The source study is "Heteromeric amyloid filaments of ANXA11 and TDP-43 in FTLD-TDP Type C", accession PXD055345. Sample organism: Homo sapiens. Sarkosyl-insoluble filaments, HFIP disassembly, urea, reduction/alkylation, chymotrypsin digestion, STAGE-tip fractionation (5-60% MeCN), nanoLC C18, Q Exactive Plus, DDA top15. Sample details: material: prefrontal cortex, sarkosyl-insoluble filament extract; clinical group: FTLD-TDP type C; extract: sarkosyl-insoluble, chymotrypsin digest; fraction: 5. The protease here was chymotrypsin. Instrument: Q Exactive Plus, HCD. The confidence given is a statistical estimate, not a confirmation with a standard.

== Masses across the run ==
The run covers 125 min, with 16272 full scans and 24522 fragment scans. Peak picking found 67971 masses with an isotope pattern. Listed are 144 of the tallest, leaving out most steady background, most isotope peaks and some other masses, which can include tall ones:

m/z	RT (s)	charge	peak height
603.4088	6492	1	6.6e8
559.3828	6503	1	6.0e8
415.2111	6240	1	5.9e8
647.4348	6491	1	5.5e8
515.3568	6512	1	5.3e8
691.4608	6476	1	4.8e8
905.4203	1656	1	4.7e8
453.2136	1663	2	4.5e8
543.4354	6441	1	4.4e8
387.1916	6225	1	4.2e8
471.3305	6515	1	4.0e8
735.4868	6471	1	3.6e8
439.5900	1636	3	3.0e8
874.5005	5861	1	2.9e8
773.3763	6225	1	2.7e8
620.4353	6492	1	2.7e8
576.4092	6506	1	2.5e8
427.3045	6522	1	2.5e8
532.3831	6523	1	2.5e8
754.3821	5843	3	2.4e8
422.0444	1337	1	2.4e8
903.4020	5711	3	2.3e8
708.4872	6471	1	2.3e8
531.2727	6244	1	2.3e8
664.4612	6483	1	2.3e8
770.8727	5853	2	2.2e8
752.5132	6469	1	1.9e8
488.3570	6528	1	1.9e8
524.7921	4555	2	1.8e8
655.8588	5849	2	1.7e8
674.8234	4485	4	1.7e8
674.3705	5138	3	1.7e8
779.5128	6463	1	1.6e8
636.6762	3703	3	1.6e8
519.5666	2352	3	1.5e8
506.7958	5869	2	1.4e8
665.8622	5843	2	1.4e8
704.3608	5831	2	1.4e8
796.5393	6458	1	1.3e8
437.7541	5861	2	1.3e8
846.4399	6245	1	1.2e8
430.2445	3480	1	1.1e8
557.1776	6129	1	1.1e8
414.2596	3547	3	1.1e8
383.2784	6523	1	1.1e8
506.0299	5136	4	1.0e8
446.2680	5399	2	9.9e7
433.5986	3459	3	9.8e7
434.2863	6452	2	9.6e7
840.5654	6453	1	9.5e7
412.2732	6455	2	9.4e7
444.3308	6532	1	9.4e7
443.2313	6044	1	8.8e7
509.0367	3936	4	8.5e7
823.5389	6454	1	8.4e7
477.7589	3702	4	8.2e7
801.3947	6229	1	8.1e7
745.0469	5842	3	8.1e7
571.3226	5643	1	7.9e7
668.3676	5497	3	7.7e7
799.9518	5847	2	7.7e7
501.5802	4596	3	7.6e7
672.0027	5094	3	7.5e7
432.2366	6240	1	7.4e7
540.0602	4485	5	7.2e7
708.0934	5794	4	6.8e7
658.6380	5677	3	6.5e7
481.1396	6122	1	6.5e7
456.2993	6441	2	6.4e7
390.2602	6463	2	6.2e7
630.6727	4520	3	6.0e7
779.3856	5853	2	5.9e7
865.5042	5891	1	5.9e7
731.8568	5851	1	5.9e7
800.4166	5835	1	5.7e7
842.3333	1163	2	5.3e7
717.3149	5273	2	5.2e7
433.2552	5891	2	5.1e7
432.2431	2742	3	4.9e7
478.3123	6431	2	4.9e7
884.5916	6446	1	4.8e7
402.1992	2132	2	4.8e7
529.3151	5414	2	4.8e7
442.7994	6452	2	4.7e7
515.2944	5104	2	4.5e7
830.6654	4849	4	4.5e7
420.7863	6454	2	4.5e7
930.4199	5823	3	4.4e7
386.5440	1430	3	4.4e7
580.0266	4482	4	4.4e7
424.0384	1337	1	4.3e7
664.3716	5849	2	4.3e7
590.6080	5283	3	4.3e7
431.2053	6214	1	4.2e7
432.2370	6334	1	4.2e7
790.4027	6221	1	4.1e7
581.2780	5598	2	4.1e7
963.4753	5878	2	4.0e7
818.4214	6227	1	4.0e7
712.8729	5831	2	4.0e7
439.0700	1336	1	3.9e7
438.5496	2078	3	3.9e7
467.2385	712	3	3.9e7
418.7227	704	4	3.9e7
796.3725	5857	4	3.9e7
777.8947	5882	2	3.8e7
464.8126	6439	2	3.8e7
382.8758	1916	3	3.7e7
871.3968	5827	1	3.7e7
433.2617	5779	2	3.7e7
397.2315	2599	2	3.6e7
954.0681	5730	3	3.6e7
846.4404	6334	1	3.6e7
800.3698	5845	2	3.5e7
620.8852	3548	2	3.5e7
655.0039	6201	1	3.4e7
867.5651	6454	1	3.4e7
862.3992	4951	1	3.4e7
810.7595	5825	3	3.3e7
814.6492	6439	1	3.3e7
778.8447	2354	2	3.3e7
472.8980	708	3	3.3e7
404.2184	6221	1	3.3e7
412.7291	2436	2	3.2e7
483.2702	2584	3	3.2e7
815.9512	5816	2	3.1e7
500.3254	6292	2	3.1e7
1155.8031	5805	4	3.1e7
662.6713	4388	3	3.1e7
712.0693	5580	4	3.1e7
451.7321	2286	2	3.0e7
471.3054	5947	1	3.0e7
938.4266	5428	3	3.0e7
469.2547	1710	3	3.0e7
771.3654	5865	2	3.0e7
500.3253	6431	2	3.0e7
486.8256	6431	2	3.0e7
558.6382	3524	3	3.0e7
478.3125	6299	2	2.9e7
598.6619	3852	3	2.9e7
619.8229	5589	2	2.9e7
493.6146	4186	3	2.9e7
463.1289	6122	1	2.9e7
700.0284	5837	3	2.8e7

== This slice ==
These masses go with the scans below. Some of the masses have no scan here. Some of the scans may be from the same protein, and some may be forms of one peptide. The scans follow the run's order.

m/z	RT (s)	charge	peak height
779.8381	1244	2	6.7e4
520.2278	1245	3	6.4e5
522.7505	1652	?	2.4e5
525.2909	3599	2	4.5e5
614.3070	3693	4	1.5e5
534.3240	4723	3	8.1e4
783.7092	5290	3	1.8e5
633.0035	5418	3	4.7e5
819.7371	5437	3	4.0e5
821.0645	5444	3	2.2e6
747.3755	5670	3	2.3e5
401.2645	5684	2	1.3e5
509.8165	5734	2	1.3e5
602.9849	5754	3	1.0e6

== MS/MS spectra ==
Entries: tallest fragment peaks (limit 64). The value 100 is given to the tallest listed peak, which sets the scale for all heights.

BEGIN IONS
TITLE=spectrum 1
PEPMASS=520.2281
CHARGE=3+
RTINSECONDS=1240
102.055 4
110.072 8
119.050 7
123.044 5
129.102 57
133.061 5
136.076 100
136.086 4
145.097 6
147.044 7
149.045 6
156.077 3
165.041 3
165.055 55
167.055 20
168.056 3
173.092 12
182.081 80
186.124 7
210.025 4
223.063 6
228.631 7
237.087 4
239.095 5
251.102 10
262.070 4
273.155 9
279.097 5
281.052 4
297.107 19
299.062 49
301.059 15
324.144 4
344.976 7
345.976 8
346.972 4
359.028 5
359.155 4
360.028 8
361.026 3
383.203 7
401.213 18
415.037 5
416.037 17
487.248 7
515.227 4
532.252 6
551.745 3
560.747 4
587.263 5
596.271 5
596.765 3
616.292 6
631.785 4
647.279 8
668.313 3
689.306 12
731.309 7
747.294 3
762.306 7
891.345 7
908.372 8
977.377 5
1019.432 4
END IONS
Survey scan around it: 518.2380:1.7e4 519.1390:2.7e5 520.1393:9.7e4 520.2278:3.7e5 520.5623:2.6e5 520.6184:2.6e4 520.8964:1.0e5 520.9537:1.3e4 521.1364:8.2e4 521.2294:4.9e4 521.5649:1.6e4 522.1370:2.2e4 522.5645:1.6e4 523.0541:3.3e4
Peptide: SGKQMN(+0.98)DEKTAADY, probability 99%
Fragment matches: [(136.076, "imm(Y)"), (182.081, "y(1)"), (297.107, "y(2)"), (401.213, "b(4)"), (173.092, "TA internal"), (689.306, "b(13)^2"), (273.155, "b(3)"), (647.279, "b(6)"), (383.203, "b(4)-H2O"), (762.306, "b(7)"), (186.124, "GK internal"), (891.345, "b(8)"), (145.097, "TA-CO internal"), (532.252, "b(5)"), (587.263, "b(11)-H2O^2"), (279.097, "y(2)-H2O"), (596.271, "b(11)^2"), (515.227, "b(5)-NH3"), (359.155, "TAAD internal"), (324.144, "b(6)^2"), (1019.432, "b(9)"), (560.747, "b(10)^2"), (631.785, "b(12)^2"), (102.055, "imm(E)"), (551.745, "b(10)-H2O^2")]

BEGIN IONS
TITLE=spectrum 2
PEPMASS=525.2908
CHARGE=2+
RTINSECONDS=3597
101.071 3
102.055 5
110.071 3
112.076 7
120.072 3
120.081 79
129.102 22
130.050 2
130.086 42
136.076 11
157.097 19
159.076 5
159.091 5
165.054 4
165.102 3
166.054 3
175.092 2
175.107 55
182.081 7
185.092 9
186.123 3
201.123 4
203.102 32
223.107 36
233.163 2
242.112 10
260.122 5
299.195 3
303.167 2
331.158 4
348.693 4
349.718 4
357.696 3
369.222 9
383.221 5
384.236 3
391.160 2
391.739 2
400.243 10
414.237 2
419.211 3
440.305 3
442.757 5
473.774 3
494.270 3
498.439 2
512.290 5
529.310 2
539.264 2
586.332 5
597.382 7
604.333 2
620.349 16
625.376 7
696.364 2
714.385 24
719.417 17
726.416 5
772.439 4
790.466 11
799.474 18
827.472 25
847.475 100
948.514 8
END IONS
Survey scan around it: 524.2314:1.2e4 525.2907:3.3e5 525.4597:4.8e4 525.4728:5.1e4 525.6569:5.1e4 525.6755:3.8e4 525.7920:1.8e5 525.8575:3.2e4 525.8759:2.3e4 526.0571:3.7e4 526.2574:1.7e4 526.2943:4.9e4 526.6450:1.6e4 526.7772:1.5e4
Peptide: TTGAVRQIFG, probability 99%
Fragment matches: [(847.475, "y(8)"), (120.081, "imm(F)"), (175.107, "a(2)"), (223.107, "y(2)"), (203.102, "b(2)"), (827.472, "b(8)"), (714.385, "b(7)"), (799.474, "a(8)"), (719.417, "y(6)"), (620.349, "y(5)"), (242.112, "b(3)-H2O"), (185.092, "b(2)-H2O"), (948.514, "y(9)"), (159.076, "TG internal"), (586.332, "b(6)"), (260.122, "b(3)"), (348.693, "b(7)-H2O^2"), (331.158, "b(4)"), (384.236, "VRQ internal"), (357.696, "b(7)^2"), (101.071, "imm(Q)"), (414.237, "b(8)^2"), (303.167, "a(4)")]

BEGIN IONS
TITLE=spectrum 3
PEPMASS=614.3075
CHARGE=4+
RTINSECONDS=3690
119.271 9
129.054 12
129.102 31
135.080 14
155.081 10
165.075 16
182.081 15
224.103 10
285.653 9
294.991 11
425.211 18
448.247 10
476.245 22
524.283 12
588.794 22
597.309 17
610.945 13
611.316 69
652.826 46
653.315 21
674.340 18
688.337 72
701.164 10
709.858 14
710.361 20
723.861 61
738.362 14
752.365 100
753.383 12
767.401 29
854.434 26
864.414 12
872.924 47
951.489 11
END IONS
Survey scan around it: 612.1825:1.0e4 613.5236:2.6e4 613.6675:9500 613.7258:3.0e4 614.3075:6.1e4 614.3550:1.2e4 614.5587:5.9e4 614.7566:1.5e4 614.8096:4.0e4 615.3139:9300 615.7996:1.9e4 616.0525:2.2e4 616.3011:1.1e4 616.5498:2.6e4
Peptide: RFDLSGSRGEAQAAGPSGVSVSRY, probability 99%
Fragment matches: [(752.365, "b(15)^2"), (688.337, "b(13)^2"), (611.316, "y(5)"), (723.861, "b(14)^2"), (872.924, "b(18)^2"), (652.826, "b(12)^2"), (767.401, "y(7)"), (854.434, "y(8)"), (476.245, "y(9)^2"), (588.794, "b(11)^2"), (425.211, "y(3)"), (182.081, "y(1)"), (524.283, "y(4)"), (864.414, "b(18)-NH3^2"), (951.489, "y(9)"), (155.081, "GP internal")]

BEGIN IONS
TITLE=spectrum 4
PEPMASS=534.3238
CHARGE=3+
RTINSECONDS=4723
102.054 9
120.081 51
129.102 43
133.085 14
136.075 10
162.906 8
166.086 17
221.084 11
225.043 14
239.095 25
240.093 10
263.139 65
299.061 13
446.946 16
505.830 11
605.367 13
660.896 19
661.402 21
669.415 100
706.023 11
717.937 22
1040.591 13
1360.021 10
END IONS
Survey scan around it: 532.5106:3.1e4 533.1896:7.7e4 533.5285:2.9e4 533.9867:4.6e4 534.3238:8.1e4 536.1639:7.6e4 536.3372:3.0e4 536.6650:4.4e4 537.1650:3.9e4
Peptide: KKEKINIRVLDPF as its M+1 isotope, probability 90%
Fragment matches: [(669.415, "b(11)^2"), (263.139, "y(2)"), (120.081, "imm(F)"), (129.102, "b(2)^2"), (717.937, "b(12)^2"), (661.402, "b(11)-NH3^2 M+1"), (660.896, "b(11)-NH3^2"), (166.086, "y(1)"), (505.830, "b(8)^2"), (102.054, "imm(E)")]

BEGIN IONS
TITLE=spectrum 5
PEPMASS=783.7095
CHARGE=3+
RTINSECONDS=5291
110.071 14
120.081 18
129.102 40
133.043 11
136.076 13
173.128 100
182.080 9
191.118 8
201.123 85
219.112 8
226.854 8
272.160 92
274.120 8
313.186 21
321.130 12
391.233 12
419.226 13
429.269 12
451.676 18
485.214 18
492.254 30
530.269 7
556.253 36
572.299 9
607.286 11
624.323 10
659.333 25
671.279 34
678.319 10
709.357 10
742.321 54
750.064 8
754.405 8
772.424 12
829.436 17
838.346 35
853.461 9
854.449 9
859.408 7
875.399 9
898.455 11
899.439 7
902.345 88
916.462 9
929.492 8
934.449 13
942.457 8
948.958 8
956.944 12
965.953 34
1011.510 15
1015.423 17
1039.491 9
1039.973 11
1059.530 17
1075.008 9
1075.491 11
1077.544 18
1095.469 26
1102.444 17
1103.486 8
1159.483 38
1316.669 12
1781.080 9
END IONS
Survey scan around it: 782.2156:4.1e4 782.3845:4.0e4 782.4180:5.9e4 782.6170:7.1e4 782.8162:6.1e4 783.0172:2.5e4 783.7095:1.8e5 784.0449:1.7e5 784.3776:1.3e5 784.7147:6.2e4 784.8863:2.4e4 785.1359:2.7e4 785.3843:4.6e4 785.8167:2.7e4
Peptide: SIAFPSKTSASIGSLC(+57.02)ADARM(+15.99)Y, probability 99%
Fragment matches: [(173.128, "a(2)"), (272.160, "b(3)"), (902.345, "y(7)"), (201.123, "b(2)"), (742.321, "y(6)"), (1159.483, "y(10)"), (556.253, "y(4)"), (838.346, "y(7)-CH4SO"), (965.953, "y(18)^2"), (671.279, "y(5)"), (492.254, "y(4)-CH4SO"), (659.333, "b(14)-NH3^2"), (313.186, "PSK internal"), (120.081, "imm(F)"), (1077.544, "b(11)"), (485.214, "y(3)"), (451.676, "y(7)^2"), (1059.530, "b(11)-H2O"), (1015.423, "y(8)"), (419.226, "b(4)"), (136.076, "imm(Y)"), (391.233, "a(4)"), (1316.669, "b(14)-H2O"), (956.944, "y(18)-H2O^2"), (133.043, "imm(C(cam))"), (678.319, "y(6)-CH4SO"), (182.080, "y(1)"), (1075.008, "y(20)^2"), (572.299, "PSKTSA internal"), (1039.491, "y(19)^2"), (191.118, "AF-CO internal"), (219.112, "AF internal"), (274.120, "LC(+57.02) internal"), (530.269, "b(11)-H2O^2")]

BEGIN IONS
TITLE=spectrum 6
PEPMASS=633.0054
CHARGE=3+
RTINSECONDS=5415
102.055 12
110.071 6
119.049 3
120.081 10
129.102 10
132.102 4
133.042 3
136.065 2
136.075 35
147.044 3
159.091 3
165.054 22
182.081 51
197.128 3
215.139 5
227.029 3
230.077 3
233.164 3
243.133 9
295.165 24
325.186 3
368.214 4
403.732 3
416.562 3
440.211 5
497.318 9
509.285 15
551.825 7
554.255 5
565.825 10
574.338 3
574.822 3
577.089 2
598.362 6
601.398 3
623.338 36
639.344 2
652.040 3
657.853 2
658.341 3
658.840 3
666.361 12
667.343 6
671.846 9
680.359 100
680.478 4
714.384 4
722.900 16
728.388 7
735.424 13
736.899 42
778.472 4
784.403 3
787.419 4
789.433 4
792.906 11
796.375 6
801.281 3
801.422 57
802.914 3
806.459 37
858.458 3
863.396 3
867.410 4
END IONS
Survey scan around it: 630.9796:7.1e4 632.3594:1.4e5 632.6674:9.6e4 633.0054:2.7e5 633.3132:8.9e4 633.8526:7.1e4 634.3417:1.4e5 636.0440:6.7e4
Peptide: RNIITHAPNLDNIELY as its M+1 isotope, probability 99%
Fragment matches: [(680.359, "b(12)^2"), (801.422, "b(14)^2"), (182.081, "y(1)"), (736.899, "b(13)^2"), (806.459, "b(7)"), (623.338, "b(11)^2"), (136.075, "imm(Y)"), (295.165, "y(2)"), (509.285, "b(9)^2"), (735.424, "b(6)"), (102.055, "imm(E)"), (792.906, "b(14)-NH3^2"), (565.825, "b(10)^2"), (671.846, "b(12)-NH3^2"), (497.318, "b(4)"), (243.133, "IE internal"), (728.388, "b(13)-NH3^2"), (667.343, "PNLDNI internal"), (110.071, "imm(H)"), (598.362, "b(5)"), (215.139, "IT internal"), (554.255, "PNLDN internal"), (440.211, "PNLD internal"), (368.214, "b(6)^2"), (789.433, "b(7)-NH3"), (230.077, "DN internal"), (197.128, "IT-H2O internal"), (325.186, "PNL internal"), (403.732, "b(7)^2")]

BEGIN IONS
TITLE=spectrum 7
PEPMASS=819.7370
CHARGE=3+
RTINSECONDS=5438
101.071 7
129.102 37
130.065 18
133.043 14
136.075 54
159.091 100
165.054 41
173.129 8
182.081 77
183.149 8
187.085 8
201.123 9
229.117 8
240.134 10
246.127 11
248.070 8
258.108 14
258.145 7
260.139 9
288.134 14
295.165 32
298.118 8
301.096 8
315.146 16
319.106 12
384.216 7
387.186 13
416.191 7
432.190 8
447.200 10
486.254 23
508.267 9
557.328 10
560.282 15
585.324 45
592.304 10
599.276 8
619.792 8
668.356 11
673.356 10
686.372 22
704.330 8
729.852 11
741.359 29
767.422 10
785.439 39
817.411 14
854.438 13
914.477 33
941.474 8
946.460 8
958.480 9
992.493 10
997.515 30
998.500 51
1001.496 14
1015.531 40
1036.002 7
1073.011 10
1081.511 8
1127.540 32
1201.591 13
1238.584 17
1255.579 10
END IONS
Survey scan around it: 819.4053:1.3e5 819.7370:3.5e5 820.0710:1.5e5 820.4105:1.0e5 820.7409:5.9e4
Peptide: KEEVVTVETWQEGSLKASC(+57.02)LY as its M+1 isotope, probability 99%
Fragment matches: [(159.091, "imm(W)"), (182.081, "y(1)"), (136.075, "imm(Y)"), (998.500, "y(9)"), (585.324, "b(5)"), (1015.531, "b(9)"), (785.439, "b(7)"), (914.477, "b(8)"), (295.165, "y(2)"), (1127.540, "y(10)"), (997.515, "b(9)-H2O"), (741.359, "y(6)"), (486.254, "b(4)"), (686.372, "b(6)"), (1238.584, "y(11)-NH3"), (315.146, "WQ internal"), (1001.496, "b(18)^2"), (288.134, "TW internal"), (133.043, "imm(C(cam))"), (258.108, "QE internal"), (1201.591, "b(10)"), (854.438, "y(7)"), (387.186, "b(3)"), (319.106, "ASC(+57.02) internal"), (729.852, "b(12)^2"), (668.356, "b(6)-H2O"), (1255.579, "y(11)"), (767.422, "b(7)-H2O"), (447.200, "KASC(+57.02) internal"), (557.328, "a(5)"), (992.493, "b(18)-H2O^2"), (592.304, "b(10)-H2O^2"), (1073.011, "b(19)-NH3^2"), (240.134, "b(2)-H2O"), (508.267, "b(9)^2"), (201.123, "VT internal"), (260.139, "TW-CO internal"), (1081.511, "b(19)^2"), (941.474, "y(8)"), (301.096, "ASC(+57.02)-H2O internal"), (432.190, "ASC(+57.02)L internal"), (248.070, "SC(+57.02) internal"), (619.792, "y(11)-NH3^2"), (229.117, "EV internal"), (173.129, "VT-CO internal"), (416.191, "TWQ internal"), (101.071, "imm(Q)"), (384.216, "b(7)-H2O^2"), (258.145, "b(2)")]

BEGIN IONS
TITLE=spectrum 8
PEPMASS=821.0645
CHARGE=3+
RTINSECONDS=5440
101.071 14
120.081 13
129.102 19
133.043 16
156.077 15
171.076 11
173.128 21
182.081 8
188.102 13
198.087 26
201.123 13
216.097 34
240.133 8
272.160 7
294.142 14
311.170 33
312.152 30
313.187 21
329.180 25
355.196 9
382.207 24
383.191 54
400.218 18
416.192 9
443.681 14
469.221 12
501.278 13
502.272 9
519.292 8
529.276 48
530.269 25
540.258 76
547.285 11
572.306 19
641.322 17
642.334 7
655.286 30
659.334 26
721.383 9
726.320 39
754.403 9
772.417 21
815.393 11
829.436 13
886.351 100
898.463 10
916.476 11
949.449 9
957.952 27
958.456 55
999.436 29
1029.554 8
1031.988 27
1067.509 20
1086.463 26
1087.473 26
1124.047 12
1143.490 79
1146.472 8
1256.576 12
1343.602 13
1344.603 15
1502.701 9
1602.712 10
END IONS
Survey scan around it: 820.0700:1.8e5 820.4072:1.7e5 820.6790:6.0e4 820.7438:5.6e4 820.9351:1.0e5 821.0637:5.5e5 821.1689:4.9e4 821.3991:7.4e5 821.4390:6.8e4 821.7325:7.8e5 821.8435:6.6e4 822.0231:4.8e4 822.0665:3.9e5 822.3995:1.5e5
Peptide: QSIAFPSKTSASIGSLC(+57.02)ADARMY, probability 99%
Fragment matches: [(886.351, "y(7)"), (1143.490, "y(10)"), (540.258, "y(4)"), (958.456, "y(18)^2 M+1"), (383.191, "b(4)-NH3"), (529.276, "b(5)-H2O"), (726.320, "y(6)"), (216.097, "b(2)"), (311.170, "b(3)-H2O"), (655.286, "y(5)"), (312.152, "b(3)-NH3"), (999.436, "y(8)"), (957.952, "y(18)^2"), (198.087, "b(2)-H2O"), (1087.473, "y(9) M+1"), (1086.463, "y(9)"), (329.180, "b(3)"), (382.207, "b(4)-H2O"), (313.187, "PSK internal"), (173.128, "SI-CO internal"), (572.306, "PSKTSA internal"), (400.218, "b(4)"), (133.043, "imm(C(cam))"), (1344.603, "y(12) M+1"), (101.071, "a(1)"), (443.681, "y(7)^2"), (120.081, "imm(F)"), (1343.602, "y(12)"), (188.102, "a(2)"), (201.123, "SI internal"), (1256.576, "y(11)"), (469.221, "y(3)"), (547.285, "b(5)"), (815.393, "precursor-NH3^3"), (1602.712, "y(15)"), (949.449, "y(18)-NH3^2"), (182.081, "y(1)"), (519.292, "a(5)"), (272.160, "SIA internal")]

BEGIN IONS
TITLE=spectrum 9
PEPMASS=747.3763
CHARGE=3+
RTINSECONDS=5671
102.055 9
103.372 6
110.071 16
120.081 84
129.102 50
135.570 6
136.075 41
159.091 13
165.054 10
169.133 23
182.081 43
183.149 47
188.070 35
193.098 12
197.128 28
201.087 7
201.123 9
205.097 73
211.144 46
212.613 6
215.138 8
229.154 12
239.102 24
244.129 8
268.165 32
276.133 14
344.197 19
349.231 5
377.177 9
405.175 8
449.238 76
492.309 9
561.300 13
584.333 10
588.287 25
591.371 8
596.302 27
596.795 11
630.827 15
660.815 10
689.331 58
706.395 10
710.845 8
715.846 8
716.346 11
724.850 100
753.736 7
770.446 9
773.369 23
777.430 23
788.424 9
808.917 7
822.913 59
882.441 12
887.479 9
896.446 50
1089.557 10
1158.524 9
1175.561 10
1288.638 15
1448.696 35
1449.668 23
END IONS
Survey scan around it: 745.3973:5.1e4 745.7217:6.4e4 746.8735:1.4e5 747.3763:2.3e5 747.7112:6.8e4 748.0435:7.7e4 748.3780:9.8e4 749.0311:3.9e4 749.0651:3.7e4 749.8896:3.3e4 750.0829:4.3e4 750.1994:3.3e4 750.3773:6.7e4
Peptide: VRVHVDAPGMEEGAPVFPLGY, probability 99%
Fragment matches: [(724.850, "b(14)^2"), (120.081, "b(2)-NH3^2"), (449.238, "y(4)"), (822.913, "b(16)^2"), (689.331, "b(13)^2"), (896.446, "b(17)^2"), (183.149, "PL-CO internal"), (211.144, "PL internal"), (182.081, "y(1)"), (136.075, "imm(Y)"), (1448.696, "b(14)"), (268.165, "APV internal"), (197.128, "PV internal"), (596.302, "y(5)"), (239.102, "y(2)"), (773.369, "b(15)^2"), (169.133, "PV-CO internal"), (777.430, "b(7)"), (344.197, "PVF internal"), (110.071, "imm(H)"), (716.346, "b(14)-NH3^2"), (660.815, "b(12)^2"), (706.395, "b(6)"), (492.309, "b(4)"), (102.055, "imm(E)"), (591.371, "b(5)"), (715.846, "b(14)-H2O^2")]

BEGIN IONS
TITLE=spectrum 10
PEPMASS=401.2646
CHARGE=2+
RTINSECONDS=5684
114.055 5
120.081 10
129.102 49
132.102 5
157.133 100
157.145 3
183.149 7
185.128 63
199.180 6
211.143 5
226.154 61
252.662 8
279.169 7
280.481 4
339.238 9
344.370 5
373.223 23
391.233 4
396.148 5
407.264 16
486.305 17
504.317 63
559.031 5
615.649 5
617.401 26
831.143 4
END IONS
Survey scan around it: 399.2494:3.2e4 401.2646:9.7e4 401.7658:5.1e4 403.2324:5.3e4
Peptide: ALLPKFL, probability 95%
Fragment matches: [(157.133, "a(2)"), (185.128, "b(2)"), (504.317, "y(4)"), (226.154, "PK internal"), (617.401, "y(5)"), (373.223, "PKF internal"), (486.305, "y(4)-H2O"), (407.264, "y(3)"), (120.081, "imm(F)"), (339.238, "LPK internal"), (252.662, "y(4)^2"), (279.169, "y(2)"), (183.149, "LP-CO internal"), (211.143, "LP internal"), (132.102, "y(1)")]

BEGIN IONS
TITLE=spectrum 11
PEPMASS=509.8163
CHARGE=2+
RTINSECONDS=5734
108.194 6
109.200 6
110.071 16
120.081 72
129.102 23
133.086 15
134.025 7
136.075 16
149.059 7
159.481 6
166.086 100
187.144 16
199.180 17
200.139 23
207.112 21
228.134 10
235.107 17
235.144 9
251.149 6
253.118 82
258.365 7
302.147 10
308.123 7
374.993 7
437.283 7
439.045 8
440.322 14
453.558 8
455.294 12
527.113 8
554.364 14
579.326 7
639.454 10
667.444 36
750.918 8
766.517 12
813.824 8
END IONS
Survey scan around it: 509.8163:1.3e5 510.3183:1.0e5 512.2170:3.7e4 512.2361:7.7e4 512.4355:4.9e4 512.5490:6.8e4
Peptide: NLKVVLVSF, probability 98%
Fragment matches: [(166.086, "y(1)"), (253.118, "y(2)"), (120.081, "imm(F)"), (667.444, "b(6)"), (200.139, "a(2)"), (235.107, "y(2)-H2O"), (440.322, "LKVV internal"), (554.364, "b(5)"), (766.517, "b(7)"), (455.294, "b(4)"), (228.134, "b(2)"), (639.454, "a(6)"), (437.283, "b(4)-H2O")]

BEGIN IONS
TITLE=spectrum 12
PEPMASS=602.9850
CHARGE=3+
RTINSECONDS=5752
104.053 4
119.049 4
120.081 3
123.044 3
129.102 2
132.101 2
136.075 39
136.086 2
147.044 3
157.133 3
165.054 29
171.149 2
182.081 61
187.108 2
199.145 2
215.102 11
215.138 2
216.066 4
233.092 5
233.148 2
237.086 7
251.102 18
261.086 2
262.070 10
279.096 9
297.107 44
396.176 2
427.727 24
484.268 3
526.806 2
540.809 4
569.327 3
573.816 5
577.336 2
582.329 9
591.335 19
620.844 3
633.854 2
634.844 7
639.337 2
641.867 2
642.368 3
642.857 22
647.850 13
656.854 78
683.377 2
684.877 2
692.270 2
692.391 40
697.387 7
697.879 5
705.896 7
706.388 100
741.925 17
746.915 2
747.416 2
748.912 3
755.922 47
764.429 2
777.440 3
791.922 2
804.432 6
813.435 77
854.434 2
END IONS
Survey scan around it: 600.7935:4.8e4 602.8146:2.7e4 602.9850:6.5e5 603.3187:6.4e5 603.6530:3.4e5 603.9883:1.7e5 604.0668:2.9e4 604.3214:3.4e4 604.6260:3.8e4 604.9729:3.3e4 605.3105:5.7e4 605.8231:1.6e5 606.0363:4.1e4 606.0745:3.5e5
Peptide: EISRRPDLLTMVVDY, probability 99%
Fragment matches: [(706.388, "b(12)^2"), (656.854, "b(11)^2"), (813.435, "b(14)^2"), (182.081, "y(1)"), (755.922, "b(13)^2"), (297.107, "y(2)"), (136.075, "imm(Y)"), (427.727, "b(7)^2"), (591.335, "b(10)^2"), (647.850, "b(11)-H2O^2"), (215.102, "VD internal"), (582.329, "b(10)-H2O^2"), (279.096, "y(2)-H2O"), (697.387, "b(12)-H2O^2"), (804.432, "b(14)-H2O^2"), (697.879, "b(12)-NH3^2"), (233.092, "TM internal"), (104.053, "imm(M)"), (540.809, "b(9)^2"), (642.368, "b(5)"), (484.268, "b(8)^2"), (187.108, "VD-CO internal"), (396.176, "y(3)"), (747.416, "b(13)-NH3^2"), (215.138, "a(2)"), (199.145, "VV internal"), (171.149, "VV-CO internal"), (746.915, "b(13)-H2O^2")]

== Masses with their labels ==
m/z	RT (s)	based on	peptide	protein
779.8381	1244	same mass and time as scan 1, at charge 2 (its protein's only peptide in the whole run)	SGKQMN(+0.98)DEKTAADY	NEDD8 (rests on one peptide)
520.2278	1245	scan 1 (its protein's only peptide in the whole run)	SGKQMN(+0.98)DEKTAADY	NEDD8 (rests on one peptide)
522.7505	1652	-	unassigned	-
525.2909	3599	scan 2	TTGAVRQIFG	PLP1
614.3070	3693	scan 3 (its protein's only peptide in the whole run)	RFDLSGSRGEAQAAGPSGVSVSRY	KBTBD11 (rests on one peptide)
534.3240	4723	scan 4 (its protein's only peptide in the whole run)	KKEKINIRVLDPF as its M+1 isotope	TKT (rests on one peptide)
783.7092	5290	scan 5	SIAFPSKTSASIGSLC(+57.02)ADARM(+15.99)Y	PLP1
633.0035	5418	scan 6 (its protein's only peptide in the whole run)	RNIITHAPNLDNIELY as its M+1 isotope	NDRG2 (rests on one peptide)
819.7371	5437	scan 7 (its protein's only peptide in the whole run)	KEEVVTVETWQEGSLKASC(+57.02)LY as its M+1 isotope	GSTP1 (rests on one peptide)
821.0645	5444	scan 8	QSIAFPSKTSASIGSLC(+57.02)ADARMY	PLP1
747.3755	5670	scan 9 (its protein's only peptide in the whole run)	VRVHVDAPGMEEGAPVFPLGY	NDRG2 (rests on one peptide)
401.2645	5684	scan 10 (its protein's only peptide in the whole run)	ALLPKFL	VPS26C (rests on one peptide)
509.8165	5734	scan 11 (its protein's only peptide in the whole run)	NLKVVLVSF	CPTP (rests on one peptide)
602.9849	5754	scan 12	EISRRPDLLTMVVDY	PEA15

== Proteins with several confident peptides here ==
- Scans 2, 5 and 8: 3 peptides of Myelin proteolipid protein (PLP1, P60201). These scans cover residues 93-102 and 185-207 of its 277 residues.
- Scans 6 and 9: 2 peptides of Protein NDRG2 (NDRG2, Q9UN36). These scans cover residues 96-116 and 218-233 of its 371 residues.